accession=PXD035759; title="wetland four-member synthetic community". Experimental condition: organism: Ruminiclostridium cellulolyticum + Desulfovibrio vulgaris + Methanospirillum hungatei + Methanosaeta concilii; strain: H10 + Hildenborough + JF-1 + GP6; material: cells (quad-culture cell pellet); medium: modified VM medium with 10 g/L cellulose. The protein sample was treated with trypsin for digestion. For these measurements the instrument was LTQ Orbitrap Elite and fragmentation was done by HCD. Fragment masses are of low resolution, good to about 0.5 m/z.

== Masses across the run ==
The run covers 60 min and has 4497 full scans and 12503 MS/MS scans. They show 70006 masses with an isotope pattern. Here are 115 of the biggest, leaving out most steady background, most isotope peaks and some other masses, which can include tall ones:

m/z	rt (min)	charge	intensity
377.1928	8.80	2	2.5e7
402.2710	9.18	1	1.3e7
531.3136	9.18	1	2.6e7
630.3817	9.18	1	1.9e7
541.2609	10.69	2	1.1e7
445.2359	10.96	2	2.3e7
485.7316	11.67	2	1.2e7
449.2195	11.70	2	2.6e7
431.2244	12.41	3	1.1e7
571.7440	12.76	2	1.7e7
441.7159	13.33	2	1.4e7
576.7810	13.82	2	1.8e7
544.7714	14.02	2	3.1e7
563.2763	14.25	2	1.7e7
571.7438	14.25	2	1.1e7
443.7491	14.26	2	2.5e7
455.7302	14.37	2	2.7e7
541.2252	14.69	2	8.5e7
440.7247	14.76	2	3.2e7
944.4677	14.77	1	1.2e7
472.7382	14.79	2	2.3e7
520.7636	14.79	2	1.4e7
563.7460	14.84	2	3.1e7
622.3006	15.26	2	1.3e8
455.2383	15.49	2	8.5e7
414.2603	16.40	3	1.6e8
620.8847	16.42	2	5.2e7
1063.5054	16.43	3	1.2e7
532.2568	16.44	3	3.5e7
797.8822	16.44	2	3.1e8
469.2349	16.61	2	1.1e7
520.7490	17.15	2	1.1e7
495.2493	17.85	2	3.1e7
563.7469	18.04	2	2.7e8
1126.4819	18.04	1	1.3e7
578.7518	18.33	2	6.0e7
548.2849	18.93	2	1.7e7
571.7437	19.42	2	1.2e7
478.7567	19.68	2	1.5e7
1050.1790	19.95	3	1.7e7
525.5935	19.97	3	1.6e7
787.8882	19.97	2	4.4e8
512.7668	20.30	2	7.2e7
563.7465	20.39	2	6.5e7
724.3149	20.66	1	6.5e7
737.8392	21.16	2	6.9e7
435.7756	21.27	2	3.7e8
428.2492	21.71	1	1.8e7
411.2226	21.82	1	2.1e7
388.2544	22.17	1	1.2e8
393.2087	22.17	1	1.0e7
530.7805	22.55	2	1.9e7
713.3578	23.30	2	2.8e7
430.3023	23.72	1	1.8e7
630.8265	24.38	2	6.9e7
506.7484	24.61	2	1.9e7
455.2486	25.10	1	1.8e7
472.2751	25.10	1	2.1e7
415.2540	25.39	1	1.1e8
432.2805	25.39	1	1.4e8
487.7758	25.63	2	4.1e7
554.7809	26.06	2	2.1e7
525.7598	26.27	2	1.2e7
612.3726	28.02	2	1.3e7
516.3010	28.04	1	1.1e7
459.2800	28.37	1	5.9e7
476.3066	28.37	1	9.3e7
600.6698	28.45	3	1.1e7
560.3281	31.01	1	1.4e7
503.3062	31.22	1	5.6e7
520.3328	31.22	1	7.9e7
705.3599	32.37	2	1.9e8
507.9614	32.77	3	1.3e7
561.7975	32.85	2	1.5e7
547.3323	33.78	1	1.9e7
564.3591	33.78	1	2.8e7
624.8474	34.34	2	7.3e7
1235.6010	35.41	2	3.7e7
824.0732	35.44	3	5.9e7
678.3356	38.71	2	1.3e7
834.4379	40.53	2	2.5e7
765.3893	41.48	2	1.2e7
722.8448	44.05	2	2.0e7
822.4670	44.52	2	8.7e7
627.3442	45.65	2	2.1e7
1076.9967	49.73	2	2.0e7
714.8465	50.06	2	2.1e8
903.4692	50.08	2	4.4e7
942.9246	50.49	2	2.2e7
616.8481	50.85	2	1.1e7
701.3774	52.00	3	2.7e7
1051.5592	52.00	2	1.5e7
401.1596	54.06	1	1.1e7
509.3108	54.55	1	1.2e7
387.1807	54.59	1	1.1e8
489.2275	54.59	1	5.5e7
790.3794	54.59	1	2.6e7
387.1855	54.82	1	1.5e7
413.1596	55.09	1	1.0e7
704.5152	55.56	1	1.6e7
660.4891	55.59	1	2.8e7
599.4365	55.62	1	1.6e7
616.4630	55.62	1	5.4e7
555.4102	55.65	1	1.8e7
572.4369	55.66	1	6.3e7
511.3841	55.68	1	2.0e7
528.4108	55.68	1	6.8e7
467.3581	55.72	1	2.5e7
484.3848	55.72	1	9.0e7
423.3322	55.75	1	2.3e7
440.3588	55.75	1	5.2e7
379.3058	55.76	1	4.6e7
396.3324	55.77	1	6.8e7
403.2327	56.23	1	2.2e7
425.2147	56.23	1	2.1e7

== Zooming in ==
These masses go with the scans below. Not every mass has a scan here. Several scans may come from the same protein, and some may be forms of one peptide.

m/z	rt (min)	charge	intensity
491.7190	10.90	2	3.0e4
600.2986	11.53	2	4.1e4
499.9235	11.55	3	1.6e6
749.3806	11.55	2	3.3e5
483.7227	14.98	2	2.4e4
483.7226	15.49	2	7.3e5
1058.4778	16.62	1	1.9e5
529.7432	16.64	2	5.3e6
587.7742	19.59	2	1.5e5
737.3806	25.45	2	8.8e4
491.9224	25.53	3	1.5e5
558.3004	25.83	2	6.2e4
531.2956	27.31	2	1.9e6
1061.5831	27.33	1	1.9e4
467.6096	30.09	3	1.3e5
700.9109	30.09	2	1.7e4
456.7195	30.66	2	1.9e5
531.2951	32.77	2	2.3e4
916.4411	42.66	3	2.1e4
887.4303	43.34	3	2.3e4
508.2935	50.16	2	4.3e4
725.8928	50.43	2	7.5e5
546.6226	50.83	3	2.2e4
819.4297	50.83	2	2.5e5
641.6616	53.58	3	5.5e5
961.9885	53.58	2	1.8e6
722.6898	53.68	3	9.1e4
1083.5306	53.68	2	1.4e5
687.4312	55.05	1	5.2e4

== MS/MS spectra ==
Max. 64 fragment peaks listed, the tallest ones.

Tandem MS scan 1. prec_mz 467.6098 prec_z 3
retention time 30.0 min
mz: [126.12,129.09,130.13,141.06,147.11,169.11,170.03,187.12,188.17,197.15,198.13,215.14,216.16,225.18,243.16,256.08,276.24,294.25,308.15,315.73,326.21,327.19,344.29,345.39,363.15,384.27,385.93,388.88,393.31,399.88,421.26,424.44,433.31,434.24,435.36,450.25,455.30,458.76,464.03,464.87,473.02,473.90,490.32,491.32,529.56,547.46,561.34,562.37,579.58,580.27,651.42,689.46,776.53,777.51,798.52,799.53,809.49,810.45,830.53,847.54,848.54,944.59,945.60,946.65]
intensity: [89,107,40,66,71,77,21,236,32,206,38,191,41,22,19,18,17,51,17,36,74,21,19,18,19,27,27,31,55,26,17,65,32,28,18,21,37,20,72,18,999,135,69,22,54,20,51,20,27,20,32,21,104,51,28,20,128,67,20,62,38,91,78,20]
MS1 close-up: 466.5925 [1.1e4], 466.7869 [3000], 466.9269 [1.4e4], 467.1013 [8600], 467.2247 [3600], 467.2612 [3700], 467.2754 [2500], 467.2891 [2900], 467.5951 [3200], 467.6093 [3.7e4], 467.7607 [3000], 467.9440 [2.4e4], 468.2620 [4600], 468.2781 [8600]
Suggested sequence: EITIPASKAPVFK, 0.99
Ions assigned:
129.09: y1-H2O
147.11: y1
197.15: y3++
215.14: a2
225.18: b2-H2O
243.16: b2
294.25: y2
326.21: b3-H2O
388.88: y7++
393.31: y3
424.44: y8++
473.02: y9++
490.32: y4
491.32: y4 isotope
529.56: y10++
561.34: y5
562.37: y5 isotope
689.46: y6
776.53: y7
777.51: y7 isotope
830.53: y8-NH3
847.54: y8
848.54: y8 isotope
944.59: y9

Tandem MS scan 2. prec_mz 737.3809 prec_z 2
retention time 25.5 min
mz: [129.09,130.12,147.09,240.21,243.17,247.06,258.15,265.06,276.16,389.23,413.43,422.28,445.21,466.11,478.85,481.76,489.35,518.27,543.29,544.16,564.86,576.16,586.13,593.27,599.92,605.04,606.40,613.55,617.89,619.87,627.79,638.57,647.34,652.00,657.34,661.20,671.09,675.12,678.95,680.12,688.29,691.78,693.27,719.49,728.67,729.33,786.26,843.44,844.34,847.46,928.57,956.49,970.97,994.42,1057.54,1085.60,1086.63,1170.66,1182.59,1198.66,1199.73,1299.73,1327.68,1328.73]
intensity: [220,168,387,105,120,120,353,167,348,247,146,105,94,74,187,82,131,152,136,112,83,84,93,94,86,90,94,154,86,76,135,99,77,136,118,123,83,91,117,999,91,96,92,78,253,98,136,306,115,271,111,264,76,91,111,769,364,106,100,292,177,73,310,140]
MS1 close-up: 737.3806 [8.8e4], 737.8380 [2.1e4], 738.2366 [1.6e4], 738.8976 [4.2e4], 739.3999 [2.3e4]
Suggested sequence: DSRGQIEGIEIEK, 0.99
Ions assigned:
129.09: y1-H2O
147.09: y1
258.15: y2-H2O
276.16: y2
389.23: y3
422.28: b8++
466.11: y8++
478.85: b9++
518.27: y4
543.29: b10++
599.92: b11++
657.34: b6
680.12: y12++
688.29: y6
728.67: prec-H2O++
786.26: b7
843.44: b8
844.34: b8 isotope
956.49: b9
1057.54: a10
1085.60: b10
1086.63: b10 isotope
1170.66: a11
1198.66: b11
1199.73: b11 isotope
1299.73: a12
1327.68: b12
1328.73: b12 isotope

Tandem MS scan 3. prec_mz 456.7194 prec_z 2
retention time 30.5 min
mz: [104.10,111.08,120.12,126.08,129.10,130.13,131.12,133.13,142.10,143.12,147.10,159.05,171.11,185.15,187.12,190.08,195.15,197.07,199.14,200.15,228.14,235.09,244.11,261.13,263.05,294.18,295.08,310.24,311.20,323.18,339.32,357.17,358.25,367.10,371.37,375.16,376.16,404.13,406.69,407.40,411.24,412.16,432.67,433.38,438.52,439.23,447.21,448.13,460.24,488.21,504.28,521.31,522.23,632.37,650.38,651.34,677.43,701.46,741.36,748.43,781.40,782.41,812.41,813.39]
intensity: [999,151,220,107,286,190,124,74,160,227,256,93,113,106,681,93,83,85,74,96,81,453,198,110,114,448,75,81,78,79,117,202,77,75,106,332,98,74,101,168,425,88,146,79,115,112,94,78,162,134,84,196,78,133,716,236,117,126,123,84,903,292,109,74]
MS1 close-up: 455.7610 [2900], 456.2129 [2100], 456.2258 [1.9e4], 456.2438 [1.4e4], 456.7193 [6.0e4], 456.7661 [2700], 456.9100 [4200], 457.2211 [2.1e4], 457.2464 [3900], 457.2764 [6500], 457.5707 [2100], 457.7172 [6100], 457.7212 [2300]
Suggested sequence: MMENIFK, 0.99
Ions assigned:
120.12: Imm-F
129.10: y1-H2O
147.10: y1
235.09: a2
261.13: y4++
263.05: b2
294.18: y2
407.40: y3
488.21: b4-H2O
504.28: y4-NH3
521.31: y4
522.23: y4 isotope
632.37: y5-H2O
650.38: y5
651.34: y5 isotope
781.40: y6
782.41: y6 isotope

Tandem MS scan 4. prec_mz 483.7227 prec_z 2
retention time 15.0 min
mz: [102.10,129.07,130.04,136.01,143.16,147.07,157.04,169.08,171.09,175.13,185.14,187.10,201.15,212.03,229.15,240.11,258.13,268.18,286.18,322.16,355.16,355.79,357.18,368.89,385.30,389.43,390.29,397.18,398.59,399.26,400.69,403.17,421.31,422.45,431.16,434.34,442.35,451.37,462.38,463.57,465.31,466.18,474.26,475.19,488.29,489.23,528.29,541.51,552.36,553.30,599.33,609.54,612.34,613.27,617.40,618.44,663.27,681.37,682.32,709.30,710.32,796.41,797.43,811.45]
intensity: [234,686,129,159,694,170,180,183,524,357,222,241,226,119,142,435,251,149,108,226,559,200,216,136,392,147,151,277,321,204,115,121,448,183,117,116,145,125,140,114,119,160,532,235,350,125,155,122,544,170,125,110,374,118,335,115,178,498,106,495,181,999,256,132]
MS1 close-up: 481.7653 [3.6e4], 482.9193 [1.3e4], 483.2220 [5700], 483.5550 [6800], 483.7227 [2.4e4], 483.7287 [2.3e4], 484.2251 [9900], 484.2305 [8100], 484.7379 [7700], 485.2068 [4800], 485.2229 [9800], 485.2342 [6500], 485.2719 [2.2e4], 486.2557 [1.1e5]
Suggested sequence: EGVEMVM[Oxidation]R, 0.99
Ions assigned:
102.10: a1
169.08: b2-H2O
175.13: y1
187.10: b2
258.13: a3
268.18: b3-H2O
286.18: b3
322.16: y2
397.18: b4-H2O
421.31: y3
474.26: prec-H2O++
528.29: b5-H2O
552.36: y4
553.30: y4 isotope
681.37: y5
682.32: y5 isotope

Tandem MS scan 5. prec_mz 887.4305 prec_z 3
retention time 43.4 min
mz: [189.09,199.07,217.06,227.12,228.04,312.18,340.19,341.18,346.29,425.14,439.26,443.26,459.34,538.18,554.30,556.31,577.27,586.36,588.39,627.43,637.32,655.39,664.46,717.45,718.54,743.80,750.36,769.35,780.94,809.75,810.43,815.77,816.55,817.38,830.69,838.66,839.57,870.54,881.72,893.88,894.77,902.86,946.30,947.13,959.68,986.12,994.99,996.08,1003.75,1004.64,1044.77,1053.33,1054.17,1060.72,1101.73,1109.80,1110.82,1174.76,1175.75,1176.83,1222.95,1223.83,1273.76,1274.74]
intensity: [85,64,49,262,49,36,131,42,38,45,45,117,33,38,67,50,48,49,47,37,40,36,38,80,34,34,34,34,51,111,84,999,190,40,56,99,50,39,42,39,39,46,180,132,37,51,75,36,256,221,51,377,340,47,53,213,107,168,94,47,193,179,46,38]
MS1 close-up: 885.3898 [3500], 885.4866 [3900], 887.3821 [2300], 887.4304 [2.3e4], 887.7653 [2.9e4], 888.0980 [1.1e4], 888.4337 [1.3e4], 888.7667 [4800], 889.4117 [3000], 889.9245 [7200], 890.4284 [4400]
Suggested sequence: DTPEIVDSQGDETVNTEIEELKAK, 0.99
Ions assigned:
189.09: a2
199.07: b2-H2O
217.06: b2
346.29: y3
425.14: b4-H2O
443.26: b4
459.34: y4
556.31: b5
588.39: y5
655.39: b6
717.45: y6
718.54: y6 isotope
809.75: y14++ or y22-H2O+++
815.77: y22+++
830.69: y7
838.66: y15++
946.30: y17++
959.68: y8
1003.75: y18++
1053.33: y19++
1060.72: y9
1109.80: y20++
1174.76: y10
1175.75: y10 isotope
1222.95: y22++
1273.76: y11
1274.74: y11 isotope

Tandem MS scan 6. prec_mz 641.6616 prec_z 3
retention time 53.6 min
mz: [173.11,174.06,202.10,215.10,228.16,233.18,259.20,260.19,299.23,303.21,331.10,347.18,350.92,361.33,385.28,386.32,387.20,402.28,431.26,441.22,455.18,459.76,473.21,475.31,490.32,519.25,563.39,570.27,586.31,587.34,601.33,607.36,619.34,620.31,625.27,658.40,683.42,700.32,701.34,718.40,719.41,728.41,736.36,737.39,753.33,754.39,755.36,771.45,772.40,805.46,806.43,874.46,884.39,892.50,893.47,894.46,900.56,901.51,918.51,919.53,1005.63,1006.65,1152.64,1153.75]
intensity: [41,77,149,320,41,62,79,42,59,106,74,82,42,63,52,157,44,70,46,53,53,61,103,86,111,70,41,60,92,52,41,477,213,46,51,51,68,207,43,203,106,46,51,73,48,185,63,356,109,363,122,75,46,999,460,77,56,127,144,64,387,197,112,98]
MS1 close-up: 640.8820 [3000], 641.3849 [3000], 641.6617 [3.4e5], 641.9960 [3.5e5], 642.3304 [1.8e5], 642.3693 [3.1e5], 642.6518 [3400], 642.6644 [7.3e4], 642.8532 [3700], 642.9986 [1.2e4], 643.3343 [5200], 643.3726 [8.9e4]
Suggested sequence: NSEAALNAFISSVEETLK, 0.99
Ions assigned:
174.06: a2
202.10: b2
303.21: a3
331.10: b3
361.33: y3
386.32: b8++
402.28: b4
455.18: b5-H2O
459.76: b9++
473.21: b5
490.32: y4
586.31: b6
601.33: y5-H2O
619.34: y5
620.31: y5 isotope
683.42: b7-NH3
700.32: b7
701.34: b7 isotope
718.40: y6
719.41: y6 isotope
753.33: b8-H2O
754.39: b8-NH3
755.36: b8-NH3 isotope
771.45: b8
772.40: b8 isotope
805.46: y7
806.43: y7 isotope
874.46: y8-H2O
892.50: y8
893.47: y8 isotope
918.51: b9
919.53: b9 isotope
1005.63: y9
1006.65: y9 isotope
1152.64: y10
1153.75: y10 isotope

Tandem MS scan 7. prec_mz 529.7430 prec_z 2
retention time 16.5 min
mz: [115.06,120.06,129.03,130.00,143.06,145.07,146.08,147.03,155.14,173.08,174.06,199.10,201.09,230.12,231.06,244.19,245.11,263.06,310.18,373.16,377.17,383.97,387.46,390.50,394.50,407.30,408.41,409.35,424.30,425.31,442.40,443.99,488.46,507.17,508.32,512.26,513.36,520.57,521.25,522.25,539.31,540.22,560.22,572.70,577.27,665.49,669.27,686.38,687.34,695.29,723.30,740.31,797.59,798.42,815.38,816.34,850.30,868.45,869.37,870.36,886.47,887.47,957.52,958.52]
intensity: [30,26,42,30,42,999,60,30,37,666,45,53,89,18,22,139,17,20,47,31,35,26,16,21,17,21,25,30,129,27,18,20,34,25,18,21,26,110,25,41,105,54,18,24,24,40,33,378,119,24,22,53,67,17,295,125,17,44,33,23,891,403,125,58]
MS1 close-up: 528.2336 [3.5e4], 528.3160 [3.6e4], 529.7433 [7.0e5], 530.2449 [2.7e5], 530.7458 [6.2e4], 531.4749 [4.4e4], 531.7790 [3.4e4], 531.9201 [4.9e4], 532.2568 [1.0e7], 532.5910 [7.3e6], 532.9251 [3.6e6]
Suggested sequence: TAAEFDNYK, 0.99
Ions assigned:
120.06: Imm-F
145.07: a2
155.14: b2-H2O
173.08: b2
244.19: b3
310.18: y2
373.16: b4
407.30: y3-NH3
424.30: y3
425.31: y3 isotope
520.57: prec-H2O++
522.25: y4-NH3
539.31: y4
669.27: y5-NH3
686.38: y5
687.34: y5 isotope
815.38: y6
816.34: y6 isotope
868.45: y7-H2O
886.47: y7
887.47: y7 isotope
957.52: y8
958.52: y8 isotope

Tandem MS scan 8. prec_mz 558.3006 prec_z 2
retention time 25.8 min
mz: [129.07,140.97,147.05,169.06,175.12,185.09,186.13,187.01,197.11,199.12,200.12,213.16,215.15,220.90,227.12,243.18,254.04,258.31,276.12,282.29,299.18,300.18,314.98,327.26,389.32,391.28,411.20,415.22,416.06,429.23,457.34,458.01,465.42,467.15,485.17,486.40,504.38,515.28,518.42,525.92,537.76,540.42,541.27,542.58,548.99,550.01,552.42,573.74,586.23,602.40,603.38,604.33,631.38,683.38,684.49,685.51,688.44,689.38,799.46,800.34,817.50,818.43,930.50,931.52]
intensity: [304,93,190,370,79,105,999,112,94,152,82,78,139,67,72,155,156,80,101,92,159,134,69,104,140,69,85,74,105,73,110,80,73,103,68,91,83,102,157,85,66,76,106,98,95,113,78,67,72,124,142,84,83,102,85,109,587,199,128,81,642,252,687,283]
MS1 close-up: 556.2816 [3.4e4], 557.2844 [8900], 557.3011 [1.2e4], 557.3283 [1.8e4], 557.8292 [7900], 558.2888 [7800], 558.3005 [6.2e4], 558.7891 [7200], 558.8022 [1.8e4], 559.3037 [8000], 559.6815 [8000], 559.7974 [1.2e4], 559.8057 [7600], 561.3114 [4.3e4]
Against scan 2, this peptide measures about 358.16 Da lighter. Recurring here: that scan's y1, y2, y3, y4 and y6. Moved by the same mass: scan 2's b6 to 299.18 (b3 here), b8 to 485.17 (b5 here).
Suggested sequence: GQIEGIEIEK, 0.99
Ions assigned:
129.07: y1-H2O
147.05: y1
169.06: b2-NH3
186.13: b2
258.31: y2-H2O
276.12: y2
299.18: b3
389.32: y3
411.20: b4-NH3
485.17: b5
518.42: y4
631.38: y5
688.44: y6
689.38: y6 isotope
799.46: y7-H2O
800.34: y7-H2O isotope
817.50: y7
818.43: y7 isotope
930.50: y8
931.52: y8 isotope

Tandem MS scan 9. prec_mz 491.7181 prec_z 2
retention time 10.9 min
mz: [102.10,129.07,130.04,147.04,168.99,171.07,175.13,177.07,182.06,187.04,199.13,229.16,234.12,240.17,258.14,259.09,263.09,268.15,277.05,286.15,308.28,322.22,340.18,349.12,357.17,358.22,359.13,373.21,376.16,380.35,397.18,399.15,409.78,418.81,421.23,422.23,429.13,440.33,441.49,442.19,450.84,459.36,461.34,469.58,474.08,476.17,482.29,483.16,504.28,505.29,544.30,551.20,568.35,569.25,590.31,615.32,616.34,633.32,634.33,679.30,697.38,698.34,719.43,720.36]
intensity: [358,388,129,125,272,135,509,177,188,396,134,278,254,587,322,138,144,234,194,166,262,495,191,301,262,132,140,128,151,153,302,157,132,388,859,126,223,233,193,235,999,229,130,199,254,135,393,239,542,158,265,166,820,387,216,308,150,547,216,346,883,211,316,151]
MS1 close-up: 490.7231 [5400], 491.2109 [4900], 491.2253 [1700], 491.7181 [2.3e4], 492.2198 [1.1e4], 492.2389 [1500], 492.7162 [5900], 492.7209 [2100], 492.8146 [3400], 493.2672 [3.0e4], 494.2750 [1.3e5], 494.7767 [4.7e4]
Relative to scan 4, the neutral mass is about 15.99 Da heavier. The peaks in common include that scan's b2, b3, y1, y2 and y3. Moved by the same mass: scan 4's y4 to 568.35, y5 to 697.38.
Suggested sequence: EGVEM[Oxidation]VM[Oxidation]R, 0.99
Ions assigned:
102.10: a1
175.13: y1
187.04: b2
258.14: a3
268.15: b3-H2O
286.15: b3
322.22: y2
349.12: y5++
397.18: b4-H2O
421.23: y3
422.23: y3 isotope
544.30: b5-H2O
568.35: y4
569.25: y4 isotope
697.38: y5
698.34: y5 isotope

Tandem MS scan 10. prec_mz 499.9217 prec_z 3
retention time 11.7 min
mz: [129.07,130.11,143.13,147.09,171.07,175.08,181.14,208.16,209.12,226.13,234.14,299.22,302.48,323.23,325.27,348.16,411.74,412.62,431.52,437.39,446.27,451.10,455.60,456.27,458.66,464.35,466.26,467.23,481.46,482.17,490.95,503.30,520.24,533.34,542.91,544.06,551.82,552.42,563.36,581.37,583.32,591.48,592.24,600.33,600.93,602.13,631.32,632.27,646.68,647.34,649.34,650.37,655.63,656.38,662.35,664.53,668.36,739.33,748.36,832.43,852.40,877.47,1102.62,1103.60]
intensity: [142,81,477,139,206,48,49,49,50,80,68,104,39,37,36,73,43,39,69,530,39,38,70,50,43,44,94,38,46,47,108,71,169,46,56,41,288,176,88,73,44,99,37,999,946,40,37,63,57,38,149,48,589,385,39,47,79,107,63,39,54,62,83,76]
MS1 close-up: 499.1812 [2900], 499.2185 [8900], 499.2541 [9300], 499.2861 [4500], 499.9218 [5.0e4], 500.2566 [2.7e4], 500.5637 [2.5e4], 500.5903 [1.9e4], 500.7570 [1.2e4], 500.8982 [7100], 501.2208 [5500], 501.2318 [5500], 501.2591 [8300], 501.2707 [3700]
Suggested sequence: AVQPPKEVEGDNSK, 0.99
Ions assigned:
129.07: y1-H2O
143.13: a2
147.09: y1
171.07: b2
234.14: y2
299.22: b3
325.27: y6++
348.16: y3
446.27: y4-NH3
520.24: y5
551.82: y10++
591.48: y11-H2O++
600.33: y11++
631.32: y6-H2O
632.27: y6-NH3
649.34: y6
650.37: y6 isotope
664.53: y12++
748.36: y7
832.43: b8-NH3
877.47: y8
1102.62: y10

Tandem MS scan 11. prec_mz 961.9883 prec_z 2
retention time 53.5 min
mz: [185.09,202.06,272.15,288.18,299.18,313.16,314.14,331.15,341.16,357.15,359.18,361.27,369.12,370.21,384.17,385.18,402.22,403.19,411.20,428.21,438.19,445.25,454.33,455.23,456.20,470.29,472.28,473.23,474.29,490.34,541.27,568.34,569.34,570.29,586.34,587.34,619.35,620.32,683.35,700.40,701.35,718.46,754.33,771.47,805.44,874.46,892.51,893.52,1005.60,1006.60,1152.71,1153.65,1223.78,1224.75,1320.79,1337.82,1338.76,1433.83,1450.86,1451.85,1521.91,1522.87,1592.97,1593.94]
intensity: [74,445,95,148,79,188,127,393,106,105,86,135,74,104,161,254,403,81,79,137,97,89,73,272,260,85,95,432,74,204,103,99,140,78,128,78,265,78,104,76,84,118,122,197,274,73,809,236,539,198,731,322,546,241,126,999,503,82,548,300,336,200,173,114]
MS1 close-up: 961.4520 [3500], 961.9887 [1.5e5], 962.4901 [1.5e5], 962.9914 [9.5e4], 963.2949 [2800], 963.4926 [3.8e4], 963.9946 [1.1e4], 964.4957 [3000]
Same neutral mass as scan 6, at another charge and at about the same time. The peaks in common include scan 6's y3, y4, y5, y6, y7, y8, y9 and y10.
Suggested sequence: NSEAALNAFISSVEETLK, 0.99
Ions assigned:
185.09: b2-NH3
202.06: b2
313.16: b3-H2O
331.15: b3
361.27: y3
384.17: b4-H2O
385.18: b4-NH3
402.22: b4
403.19: b4 isotope
445.25: a5
455.23: b5-H2O
472.28: y4-H2O
473.23: b5
474.29: b5 isotope
490.34: y4
568.34: b6-H2O
569.34: b6-NH3
586.34: b6
619.35: y5
620.32: y5 isotope
683.35: b7-NH3
701.35: y6-NH3
718.46: y6
754.33: b8-NH3
771.47: b8
805.44: y7
874.46: y8-H2O
892.51: y8
893.52: y8 isotope
1005.60: y9
1006.60: y9 isotope
1152.71: y10
1153.65: y10 isotope
1223.78: y11
1224.75: y11 isotope
1320.79: y12-NH3
1337.82: y12
1338.76: y12 isotope
1433.83: b14 or y13-NH3
1450.86: y13
1451.85: y13 isotope
1521.91: y14
1522.87: y14 isotope
1592.97: y15
1593.94: y15 isotope

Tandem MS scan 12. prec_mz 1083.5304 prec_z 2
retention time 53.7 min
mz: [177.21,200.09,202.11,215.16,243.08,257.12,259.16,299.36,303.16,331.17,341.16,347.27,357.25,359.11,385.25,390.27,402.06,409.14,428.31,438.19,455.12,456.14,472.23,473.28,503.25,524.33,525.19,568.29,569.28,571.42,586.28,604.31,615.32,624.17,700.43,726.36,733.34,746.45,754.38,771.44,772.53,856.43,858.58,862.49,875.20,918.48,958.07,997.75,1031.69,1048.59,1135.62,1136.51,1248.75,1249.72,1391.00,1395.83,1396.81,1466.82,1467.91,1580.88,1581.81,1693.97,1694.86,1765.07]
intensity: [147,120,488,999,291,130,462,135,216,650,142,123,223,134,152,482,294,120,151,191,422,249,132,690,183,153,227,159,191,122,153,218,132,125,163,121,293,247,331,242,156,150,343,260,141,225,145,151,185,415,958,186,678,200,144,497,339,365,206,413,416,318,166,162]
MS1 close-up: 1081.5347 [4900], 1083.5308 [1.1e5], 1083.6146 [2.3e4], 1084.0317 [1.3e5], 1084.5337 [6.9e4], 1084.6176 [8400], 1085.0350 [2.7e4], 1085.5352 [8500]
Relative to scan 6, this peptide measures about 243.08 Da heavier. Recurring here: that scan's b2, b3, b5, b6, b7, b8 and b9. Shifted by that mass: scan 6's y3 to 604.31 (y6 here), y4 to 733.34 (y7 here), y5 to 862.49 (y8 here), y7 to 1048.59 (y10 here), y8 to 1135.62 (y11 here).
Suggested sequence: NSEAALNAFISSVEETLKAGD, 0.99
Ions assigned:
202.11: b2
303.16: a3
331.17: b3
385.25: b4-NH3
390.27: y4
473.28: b5
503.25: y5
568.29: b6-H2O or y11++
569.28: b6-NH3
586.28: b6
604.31: y6
700.43: b7
733.34: y7
754.38: b8-NH3
771.44: b8
772.53: b8 isotope
862.49: y8
918.48: b9
1031.69: b10
1048.59: y10
1135.62: y11
1136.51: y11 isotope
1248.75: y12
1249.72: y12 isotope
1395.83: y13
1396.81: y13 isotope
1466.82: y14
1467.91: y14 isotope
1580.88: y15
1581.81: y15 isotope
1693.97: y16
1694.86: y16 isotope
1765.07: y17

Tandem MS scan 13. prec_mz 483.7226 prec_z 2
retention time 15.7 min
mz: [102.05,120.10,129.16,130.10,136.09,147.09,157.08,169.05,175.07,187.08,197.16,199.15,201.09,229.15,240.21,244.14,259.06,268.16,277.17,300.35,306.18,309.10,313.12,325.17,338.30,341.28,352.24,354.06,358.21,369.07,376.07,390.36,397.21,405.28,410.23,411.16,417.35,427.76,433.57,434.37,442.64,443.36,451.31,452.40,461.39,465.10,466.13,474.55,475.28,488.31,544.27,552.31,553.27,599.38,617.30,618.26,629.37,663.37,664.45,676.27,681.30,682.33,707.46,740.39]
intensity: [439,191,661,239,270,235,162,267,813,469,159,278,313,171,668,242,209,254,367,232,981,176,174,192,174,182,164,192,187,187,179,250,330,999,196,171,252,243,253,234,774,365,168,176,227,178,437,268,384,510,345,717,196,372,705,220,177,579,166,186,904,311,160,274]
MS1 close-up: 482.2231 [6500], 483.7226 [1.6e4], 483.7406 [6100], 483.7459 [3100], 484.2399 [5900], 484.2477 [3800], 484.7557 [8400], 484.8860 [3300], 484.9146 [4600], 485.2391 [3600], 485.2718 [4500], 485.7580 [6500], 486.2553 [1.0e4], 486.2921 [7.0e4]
Same precursor as scan 4. A modification may sit on another residue here, which would move the fragments between the two sites. Shared peaks include that scan's b2, y1, y4 and y5.
Suggested sequence: EGVEM[Oxidation]VMR, 0.99
Ions assigned:
102.05: a1
157.08: y1-H2O
169.05: b2-H2O
175.07: y1
187.08: b2
268.16: b3-H2O
306.18: y2
341.28: y5++
397.21: b4-H2O
405.28: y3
552.31: y4
553.27: y4 isotope
681.30: y5
682.33: y5 isotope

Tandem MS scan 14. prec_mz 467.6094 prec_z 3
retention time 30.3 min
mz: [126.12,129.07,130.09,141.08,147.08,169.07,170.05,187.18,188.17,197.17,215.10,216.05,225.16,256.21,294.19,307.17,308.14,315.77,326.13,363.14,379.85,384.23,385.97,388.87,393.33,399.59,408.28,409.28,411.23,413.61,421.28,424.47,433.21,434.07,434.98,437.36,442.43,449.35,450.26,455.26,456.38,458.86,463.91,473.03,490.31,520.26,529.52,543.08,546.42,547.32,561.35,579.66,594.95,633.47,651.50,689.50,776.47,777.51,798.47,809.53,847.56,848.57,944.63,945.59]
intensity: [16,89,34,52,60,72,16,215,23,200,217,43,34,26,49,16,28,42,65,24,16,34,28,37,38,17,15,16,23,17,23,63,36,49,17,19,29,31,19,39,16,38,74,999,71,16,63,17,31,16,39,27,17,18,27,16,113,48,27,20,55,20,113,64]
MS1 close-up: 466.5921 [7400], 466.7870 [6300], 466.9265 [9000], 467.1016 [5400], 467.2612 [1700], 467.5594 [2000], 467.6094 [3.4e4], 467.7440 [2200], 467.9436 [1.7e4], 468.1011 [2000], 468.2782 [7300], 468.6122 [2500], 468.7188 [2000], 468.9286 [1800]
The same precursor as scan 1 and at about the same time. Shared peaks include scan 1's y4, y5, y7, y7++, y8, y9, y9++ and y10++.
Suggested sequence: EITIPASKAPVFK, 0.99
Ions assigned:
129.07: y1-H2O
147.08: y1
197.17: y3++
215.10: a2
225.16: b2-H2O
294.19: y2
388.87: y7++
393.33: y3
473.03: y9++
490.31: y4
529.52: y10++
561.35: y5
776.47: y7
777.51: y7 isotope
847.56: y8
848.57: y8 isotope
944.63: y9
945.59: y9 isotope

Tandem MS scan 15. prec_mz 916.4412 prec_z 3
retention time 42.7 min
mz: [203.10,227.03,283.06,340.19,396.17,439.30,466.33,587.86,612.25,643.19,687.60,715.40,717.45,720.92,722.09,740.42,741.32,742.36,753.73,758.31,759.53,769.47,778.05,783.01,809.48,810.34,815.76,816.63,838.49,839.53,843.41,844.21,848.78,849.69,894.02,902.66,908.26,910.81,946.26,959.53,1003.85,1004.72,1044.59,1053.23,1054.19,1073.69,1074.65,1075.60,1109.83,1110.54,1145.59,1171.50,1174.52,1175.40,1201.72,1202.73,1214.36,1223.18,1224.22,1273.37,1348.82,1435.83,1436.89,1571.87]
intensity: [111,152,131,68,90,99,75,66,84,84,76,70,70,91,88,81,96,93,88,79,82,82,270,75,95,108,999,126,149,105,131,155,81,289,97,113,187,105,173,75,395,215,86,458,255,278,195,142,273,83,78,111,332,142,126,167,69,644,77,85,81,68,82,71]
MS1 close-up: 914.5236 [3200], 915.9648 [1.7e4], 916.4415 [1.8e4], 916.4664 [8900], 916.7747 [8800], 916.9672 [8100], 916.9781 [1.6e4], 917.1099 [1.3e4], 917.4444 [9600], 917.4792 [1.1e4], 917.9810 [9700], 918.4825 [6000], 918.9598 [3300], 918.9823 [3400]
Against scan 5, this peptide measures about 87.03 Da heavier. Shared peaks include that scan's y6, y10, y15++, y17++, y18++, y19++, y20++ and y22+++. Shifted by that mass: scan 5's b5 to 643.19 (b6 here).
Suggested sequence: SDTPEIVDSQGDETVNTEIEELKAK, 0.99
Ions assigned:
203.10: b2
587.86: y10++
643.19: b6
717.45: y6
740.42: y20+++
783.01: y21+++
810.34: y14++
815.76: y22+++
838.49: y15++
902.66: y16++
910.81: prec-H2O+++
946.26: y17++
1003.85: y18++
1053.23: y19++
1109.83: y20++
1174.52: y10
1175.40: y10 isotope
1201.72: b22++
1273.37: y23++

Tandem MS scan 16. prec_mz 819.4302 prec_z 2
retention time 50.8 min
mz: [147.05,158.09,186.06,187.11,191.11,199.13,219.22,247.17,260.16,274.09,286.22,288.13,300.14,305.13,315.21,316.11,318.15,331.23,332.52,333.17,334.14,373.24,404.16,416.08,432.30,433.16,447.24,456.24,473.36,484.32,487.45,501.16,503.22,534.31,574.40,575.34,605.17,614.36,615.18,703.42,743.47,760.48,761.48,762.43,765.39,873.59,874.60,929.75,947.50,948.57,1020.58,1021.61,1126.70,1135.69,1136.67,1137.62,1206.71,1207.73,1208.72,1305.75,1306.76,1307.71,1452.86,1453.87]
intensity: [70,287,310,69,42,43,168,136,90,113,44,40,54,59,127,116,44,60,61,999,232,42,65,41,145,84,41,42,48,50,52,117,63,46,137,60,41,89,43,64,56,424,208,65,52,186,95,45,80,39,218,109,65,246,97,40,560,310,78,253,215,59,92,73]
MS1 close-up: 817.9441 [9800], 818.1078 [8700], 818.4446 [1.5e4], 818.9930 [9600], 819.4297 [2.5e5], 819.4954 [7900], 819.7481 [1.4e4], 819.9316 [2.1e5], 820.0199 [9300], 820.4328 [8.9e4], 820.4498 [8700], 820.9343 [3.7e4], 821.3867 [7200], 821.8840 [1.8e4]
Suggested sequence: NAFVADFIGESNIIK, 0.99
Ions assigned:
147.05: y1
158.09: a2
186.06: b2
260.16: y2
305.13: a3
315.21: b3-H2O
333.17: b3
373.24: y3
432.30: b4
487.45: y4
503.22: b5
574.40: y5
575.34: y5 isotope
703.42: y6
743.47: y7-NH3
760.48: y7
761.48: y7 isotope
765.39: b7
873.59: y8
874.60: y8 isotope
1020.58: y9
1021.61: y9 isotope
1135.69: y10
1136.67: y10 isotope
1206.71: y11
1207.73: y11 isotope
1305.75: y12
1306.76: y12 isotope
1452.86: y13
1453.87: y13 isotope

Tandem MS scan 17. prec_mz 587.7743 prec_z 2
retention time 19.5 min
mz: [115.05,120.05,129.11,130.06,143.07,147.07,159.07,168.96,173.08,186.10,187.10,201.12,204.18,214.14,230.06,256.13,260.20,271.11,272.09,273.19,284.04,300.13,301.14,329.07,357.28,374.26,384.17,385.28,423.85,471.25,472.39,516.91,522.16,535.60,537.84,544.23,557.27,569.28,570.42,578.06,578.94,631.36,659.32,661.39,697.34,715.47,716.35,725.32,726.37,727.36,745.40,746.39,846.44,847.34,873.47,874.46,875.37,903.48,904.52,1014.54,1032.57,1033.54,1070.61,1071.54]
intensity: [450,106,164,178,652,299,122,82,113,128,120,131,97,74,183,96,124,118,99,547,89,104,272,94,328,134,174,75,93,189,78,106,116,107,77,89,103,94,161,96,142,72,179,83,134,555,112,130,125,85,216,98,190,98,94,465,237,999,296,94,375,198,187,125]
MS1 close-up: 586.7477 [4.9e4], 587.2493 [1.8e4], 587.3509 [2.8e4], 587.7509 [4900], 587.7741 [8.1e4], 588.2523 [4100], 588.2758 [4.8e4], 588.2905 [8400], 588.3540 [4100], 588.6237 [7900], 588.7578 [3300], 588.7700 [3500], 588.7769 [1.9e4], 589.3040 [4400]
Suggested sequence: AAEGMEDNPLK, 0.99
Ions assigned:
115.05: a2
129.11: y1-H2O
130.06: y1-NH3
143.07: b2
147.07: y1
260.20: y2
301.14: a4
329.07: b4
357.28: y3
423.85: y7++
471.25: y4
472.39: y4 isotope
516.91: y9++
569.28: y5-NH3
578.94: prec-H2O++
697.34: y6-H2O
715.47: y6
716.35: y6 isotope
846.44: y7
847.34: y7 isotope
903.48: y8
904.52: y8 isotope
1014.54: y9-H2O
1032.57: y9
1033.54: y9 isotope

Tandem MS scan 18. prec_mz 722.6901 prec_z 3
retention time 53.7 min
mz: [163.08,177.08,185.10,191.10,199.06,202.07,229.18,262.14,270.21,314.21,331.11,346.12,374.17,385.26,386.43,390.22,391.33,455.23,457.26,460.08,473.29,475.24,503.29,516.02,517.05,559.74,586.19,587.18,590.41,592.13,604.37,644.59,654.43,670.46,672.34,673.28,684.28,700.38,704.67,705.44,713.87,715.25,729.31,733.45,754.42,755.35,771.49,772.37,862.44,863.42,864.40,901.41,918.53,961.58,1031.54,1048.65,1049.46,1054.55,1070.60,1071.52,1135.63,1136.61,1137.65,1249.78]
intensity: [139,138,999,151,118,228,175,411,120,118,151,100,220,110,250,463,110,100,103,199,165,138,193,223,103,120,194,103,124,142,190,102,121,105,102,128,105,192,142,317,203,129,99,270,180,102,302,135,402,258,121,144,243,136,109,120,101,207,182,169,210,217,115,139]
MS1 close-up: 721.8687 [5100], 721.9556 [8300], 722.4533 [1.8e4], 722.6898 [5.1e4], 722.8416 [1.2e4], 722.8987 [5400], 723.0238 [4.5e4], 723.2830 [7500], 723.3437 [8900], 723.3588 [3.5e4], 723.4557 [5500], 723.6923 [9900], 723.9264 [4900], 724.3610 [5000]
Same neutral mass as scan 12, at another charge and at about the same time. The peaks in common include scan 12's b10, y4, y5, y6, y7, y8, y10 and y11.
Suggested sequence: NSEAALNAFISSVEETLKAGD, 0.99
Ions assigned:
185.10: b2-NH3
191.10: y2
202.07: b2
262.14: y3
331.11: b3
374.17: a4
390.22: y4
391.33: y4 isotope
455.23: b5-H2O
473.29: b5
503.29: y5
604.37: y6
672.34: a7
700.38: b7
733.45: y7
754.42: b8-NH3
755.35: b8-NH3 isotope
771.49: b8
772.37: b8 isotope
862.44: y8
863.42: y8 isotope
901.41: b9-NH3
918.53: b9 or y18++
961.58: y9
1031.54: b10
1048.65: y10
1049.46: y10 isotope
1135.63: y11

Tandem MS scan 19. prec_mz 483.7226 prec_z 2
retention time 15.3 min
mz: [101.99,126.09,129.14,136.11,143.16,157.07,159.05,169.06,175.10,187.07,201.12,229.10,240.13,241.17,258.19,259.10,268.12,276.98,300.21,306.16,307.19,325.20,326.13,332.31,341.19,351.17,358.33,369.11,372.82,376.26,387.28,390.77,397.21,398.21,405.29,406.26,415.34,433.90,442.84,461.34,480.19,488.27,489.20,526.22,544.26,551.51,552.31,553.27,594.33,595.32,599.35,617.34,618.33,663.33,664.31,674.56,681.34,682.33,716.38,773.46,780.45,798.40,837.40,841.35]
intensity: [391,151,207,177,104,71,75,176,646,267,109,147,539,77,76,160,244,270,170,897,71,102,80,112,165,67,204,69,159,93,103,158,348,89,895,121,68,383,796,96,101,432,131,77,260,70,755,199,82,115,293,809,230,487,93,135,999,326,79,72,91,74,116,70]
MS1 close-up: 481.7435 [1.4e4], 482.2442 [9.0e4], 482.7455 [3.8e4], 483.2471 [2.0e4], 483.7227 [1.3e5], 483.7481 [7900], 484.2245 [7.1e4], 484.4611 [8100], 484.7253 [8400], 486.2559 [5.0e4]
Same precursor as scan 13 and at about the same time. Recurring here: scan 13's b2, y1, y2, y3, y4, y5 and y5++.
Suggested sequence: EGVEM[Oxidation]VMR, 0.99
Ions assigned:
101.99: a1
157.07: y1-H2O
159.05: a2
169.06: b2-H2O
175.10: y1
187.07: b2
258.19: a3
268.12: b3-H2O
306.16: y2
341.19: y5++
387.28: y3-H2O
390.77: y6++
397.21: b4-H2O
398.21: b4-H2O isotope
405.29: y3
406.26: y3 isotope
415.34: b4
544.26: b5-H2O
552.31: y4
553.27: y4 isotope
681.34: y5
682.33: y5 isotope
780.45: y6
837.40: y7

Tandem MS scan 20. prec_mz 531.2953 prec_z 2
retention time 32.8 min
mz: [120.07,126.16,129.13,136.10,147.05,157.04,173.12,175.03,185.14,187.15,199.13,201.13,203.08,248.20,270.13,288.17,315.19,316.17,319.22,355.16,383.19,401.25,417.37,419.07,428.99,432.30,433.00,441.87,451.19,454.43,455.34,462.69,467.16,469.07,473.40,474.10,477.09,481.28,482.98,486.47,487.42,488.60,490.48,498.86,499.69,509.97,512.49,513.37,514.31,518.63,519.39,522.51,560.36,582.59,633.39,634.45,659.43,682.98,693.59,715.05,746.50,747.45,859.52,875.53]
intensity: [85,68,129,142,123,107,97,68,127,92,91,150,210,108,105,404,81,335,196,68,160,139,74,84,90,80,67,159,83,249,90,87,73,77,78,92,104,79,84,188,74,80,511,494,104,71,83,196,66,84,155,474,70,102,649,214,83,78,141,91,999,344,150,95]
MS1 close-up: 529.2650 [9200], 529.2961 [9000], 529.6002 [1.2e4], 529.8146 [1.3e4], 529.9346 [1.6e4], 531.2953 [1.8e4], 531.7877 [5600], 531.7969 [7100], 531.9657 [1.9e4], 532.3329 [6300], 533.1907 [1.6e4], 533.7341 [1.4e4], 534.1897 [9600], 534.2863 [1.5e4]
Suggested sequence: SDLINSIATK, 0.99
Ions assigned:
129.13: y1-H2O
147.05: y1
175.03: a2
185.14: b2-H2O
203.08: b2
248.20: y2
288.17: a3
316.17: b3
319.22: y3
401.25: a4
432.30: y4
519.39: y5
522.51: prec-H2O++
633.39: y6
634.45: y6 isotope
746.50: y7
747.45: y7 isotope
859.52: y8

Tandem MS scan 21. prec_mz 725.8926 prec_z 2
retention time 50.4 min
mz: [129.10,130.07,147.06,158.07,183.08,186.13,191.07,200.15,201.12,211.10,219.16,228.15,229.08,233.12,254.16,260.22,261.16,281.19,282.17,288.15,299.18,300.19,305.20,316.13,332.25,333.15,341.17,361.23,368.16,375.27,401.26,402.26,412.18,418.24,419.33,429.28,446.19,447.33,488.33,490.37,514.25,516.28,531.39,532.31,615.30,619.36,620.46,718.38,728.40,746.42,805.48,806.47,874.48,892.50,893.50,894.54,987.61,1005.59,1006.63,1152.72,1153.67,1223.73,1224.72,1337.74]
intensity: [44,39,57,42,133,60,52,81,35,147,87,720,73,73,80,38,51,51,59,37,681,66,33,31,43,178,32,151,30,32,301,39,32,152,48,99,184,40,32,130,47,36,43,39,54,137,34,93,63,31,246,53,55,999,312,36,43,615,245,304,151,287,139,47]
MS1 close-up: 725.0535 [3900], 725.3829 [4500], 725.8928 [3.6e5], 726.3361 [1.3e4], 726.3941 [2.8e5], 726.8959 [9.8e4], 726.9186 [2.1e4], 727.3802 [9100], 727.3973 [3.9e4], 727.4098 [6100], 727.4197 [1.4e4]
Relative to scan 11, this peptide measures about 472.19 Da lighter. The peaks in common include scan 11's y5, y6, y7, y8, y9, y10, y11 and y12. Moved by the same mass: that scan's b8 to 299.18 (b3 here).
Suggested sequence: LNAFISSVEETLK, 0.99
Ions assigned:
129.10: y1-H2O
147.06: y1
200.15: a2
211.10: b2-NH3
228.15: b2
260.22: y2
281.19: b3-H2O
282.17: b3-NH3
299.18: b3
361.23: y3
418.24: a4
429.28: b4-NH3
446.19: b4
447.33: b4 isotope
490.37: y4
531.39: a5
619.36: y5
620.46: y5 isotope
718.38: y6
805.48: y7
806.47: y7 isotope
874.48: y8-H2O
892.50: y8
893.50: y8 isotope
987.61: y9-H2O
1005.59: y9
1006.63: y9 isotope
1152.72: y10
1153.67: y10 isotope
1223.73: y11
1224.72: y11 isotope
1337.74: y12

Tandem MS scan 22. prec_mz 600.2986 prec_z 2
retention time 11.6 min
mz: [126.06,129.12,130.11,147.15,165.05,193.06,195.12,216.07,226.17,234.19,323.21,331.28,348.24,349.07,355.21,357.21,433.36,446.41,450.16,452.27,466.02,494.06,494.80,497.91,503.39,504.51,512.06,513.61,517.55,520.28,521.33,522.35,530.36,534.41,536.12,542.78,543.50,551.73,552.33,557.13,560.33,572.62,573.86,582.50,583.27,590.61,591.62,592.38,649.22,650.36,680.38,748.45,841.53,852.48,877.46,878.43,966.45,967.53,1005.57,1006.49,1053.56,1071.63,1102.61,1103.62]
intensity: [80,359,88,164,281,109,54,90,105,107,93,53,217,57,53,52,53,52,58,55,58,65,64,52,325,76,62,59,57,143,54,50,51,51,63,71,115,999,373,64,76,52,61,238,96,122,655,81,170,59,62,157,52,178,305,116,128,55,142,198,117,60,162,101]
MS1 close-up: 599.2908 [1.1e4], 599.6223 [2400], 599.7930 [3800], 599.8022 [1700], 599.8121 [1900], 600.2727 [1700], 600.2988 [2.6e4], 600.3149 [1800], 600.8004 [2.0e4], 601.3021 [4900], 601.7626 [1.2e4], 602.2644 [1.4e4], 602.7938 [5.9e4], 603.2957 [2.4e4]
Compared with scan 10, the neutral mass is about 298.16 Da lighter. The two peak together, so the shorter may have broken off the longer in the ion source. The peaks in common include scan 10's y2, y3, y5, y6, y7, y8, y10 and y10++.
Suggested sequence: PPKEVEGDNSK, 0.99
Ions assigned:
129.12: y1-H2O
147.15: y1
195.12: b2
234.19: y2
323.21: b3
331.28: y3-NH3
348.24: y3
452.27: b4
503.39: y9++
520.28: y5
521.33: y5 isotope
534.41: b5-NH3
551.73: y10++
591.62: prec-H2O++
649.22: y6
650.36: y6 isotope
680.38: b6
748.45: y7
852.48: b8
877.46: y8
878.43: y8 isotope
966.45: b9
967.53: b9 isotope
1005.57: y9
1053.56: b10
1102.61: y10
1103.62: y10 isotope

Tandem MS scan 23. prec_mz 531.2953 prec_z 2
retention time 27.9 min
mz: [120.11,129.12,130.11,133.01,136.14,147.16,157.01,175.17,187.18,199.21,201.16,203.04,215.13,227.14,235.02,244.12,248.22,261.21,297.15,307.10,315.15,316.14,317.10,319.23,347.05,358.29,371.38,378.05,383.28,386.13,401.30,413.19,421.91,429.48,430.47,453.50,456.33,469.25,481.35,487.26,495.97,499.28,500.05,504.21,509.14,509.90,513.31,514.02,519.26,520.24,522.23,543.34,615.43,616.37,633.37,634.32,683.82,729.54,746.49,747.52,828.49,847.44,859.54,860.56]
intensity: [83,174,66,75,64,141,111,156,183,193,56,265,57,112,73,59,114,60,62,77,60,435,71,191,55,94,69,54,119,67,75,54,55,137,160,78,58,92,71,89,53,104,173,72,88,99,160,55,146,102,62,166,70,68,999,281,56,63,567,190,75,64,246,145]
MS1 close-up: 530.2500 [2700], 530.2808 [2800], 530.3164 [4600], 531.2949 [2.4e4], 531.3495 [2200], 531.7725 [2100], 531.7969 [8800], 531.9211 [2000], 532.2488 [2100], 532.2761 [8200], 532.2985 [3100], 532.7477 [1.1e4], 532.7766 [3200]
Same precursor as scan 20, but 5 min earlier. The peaks in common include scan 20's b3, y1, y2, y3, y5, y6, y7 and y8.
Suggested sequence: SDLINSIATK, 0.99
Ions assigned:
129.12: y1-H2O
147.16: y1
175.17: a2
203.04: b2
248.22: y2
316.14: b3
319.23: y3
401.30: a4
430.47: y8++
519.26: y5
543.34: b5
615.43: y6-H2O
633.37: y6
634.32: y6 isotope
729.54: y7-NH3
746.49: y7
747.52: y7 isotope
859.54: y8
860.56: y8 isotope

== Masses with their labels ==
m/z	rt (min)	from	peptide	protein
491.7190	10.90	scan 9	EGVEM[Oxidation]VM[Oxidation]R	grpE
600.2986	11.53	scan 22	PPKEVEGDNSK	4Fe-4S ferredoxin iron-sulfur binding domain protein (B8I1M0)
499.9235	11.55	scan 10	AVQPPKEVEGDNSK	4Fe-4S ferredoxin iron-sulfur binding domain protein (B8I1M0)
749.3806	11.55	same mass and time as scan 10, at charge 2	AVQPPKEVEGDNSK	4Fe-4S ferredoxin iron-sulfur binding domain protein (B8I1M0)
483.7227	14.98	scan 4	EGVEMVM[Oxidation]R	grpE
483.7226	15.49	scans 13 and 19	EGVEM[Oxidation]VMR	grpE
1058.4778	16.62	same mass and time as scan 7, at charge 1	TAAEFDNYK	grpE
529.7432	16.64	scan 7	TAAEFDNYK	grpE
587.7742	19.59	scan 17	AAEGMEDNPLK	grpE
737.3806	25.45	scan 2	DSRGQIEGIEIEK	4Fe-4S ferredoxin iron-sulfur binding domain protein (B8I1M0)
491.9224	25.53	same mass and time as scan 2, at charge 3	DSRGQIEGIEIEK	4Fe-4S ferredoxin iron-sulfur binding domain protein (B8I1M0)
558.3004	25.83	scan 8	GQIEGIEIEK	4Fe-4S ferredoxin iron-sulfur binding domain protein (B8I1M0)
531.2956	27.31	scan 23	SDLINSIATK	Histone family protein DNA-binding protein (B8I5L8)
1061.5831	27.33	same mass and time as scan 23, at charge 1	SDLINSIATK	Histone family protein DNA-binding protein (B8I5L8)
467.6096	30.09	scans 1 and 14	EITIPASKAPVFK	Histone family protein DNA-binding protein (B8I5L8)
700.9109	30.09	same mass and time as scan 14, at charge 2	EITIPASKAPVFK	Histone family protein DNA-binding protein (B8I5L8)
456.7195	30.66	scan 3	MMENIFK	4Fe-4S ferredoxin iron-sulfur binding domain protein (B8I1M0)
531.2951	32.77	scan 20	SDLINSIATK	Histone family protein DNA-binding protein (B8I5L8)
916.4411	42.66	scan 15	SDTPEIVDSQGDETVNTEIEELKAK	grpE
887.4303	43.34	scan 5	DTPEIVDSQGDETVNTEIEELKAK	grpE
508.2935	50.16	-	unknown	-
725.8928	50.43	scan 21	LNAFISSVEETLK	Histone family protein DNA-binding protein (B8I5L8)
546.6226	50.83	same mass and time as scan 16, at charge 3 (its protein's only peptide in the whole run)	NAFVADFIGESNIIK	potA (rests on one peptide)
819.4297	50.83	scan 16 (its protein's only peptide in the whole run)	NAFVADFIGESNIIK	potA (rests on one peptide)
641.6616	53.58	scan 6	NSEAALNAFISSVEETLK	Histone family protein DNA-binding protein (B8I5L8)
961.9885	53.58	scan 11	NSEAALNAFISSVEETLK	Histone family protein DNA-binding protein (B8I5L8)
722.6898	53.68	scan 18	NSEAALNAFISSVEETLKAGD	Histone family protein DNA-binding protein (B8I5L8)
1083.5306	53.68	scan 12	NSEAALNAFISSVEETLKAGD	Histone family protein DNA-binding protein (B8I5L8)
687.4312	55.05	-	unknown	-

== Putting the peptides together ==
- Scans 1, 6, 11, 12, 14, 18, 20, 21 and 23: 5 peptides of Histone family protein DNA-binding protein (Ccel_2424, B8I5L8). These scans cover residues 4-13, 20-40 and 68-80 of its 91 residues.
- Scans 2, 3, 8, 10 and 22: 5 peptides of 4Fe-4S ferredoxin iron-sulfur binding domain protein (Ccel_3366, B8I1M0). These scans cover residues 4-10, 31-43 and 108-121 of its 124 residues.
- Scans 4, 5, 7, 9, 13, 15, 17 and 19: 5 peptides of Protein GrpE (grpE, B8I306). These scans cover residues 28-52, 70-78 and 113-131 of its 197 residues.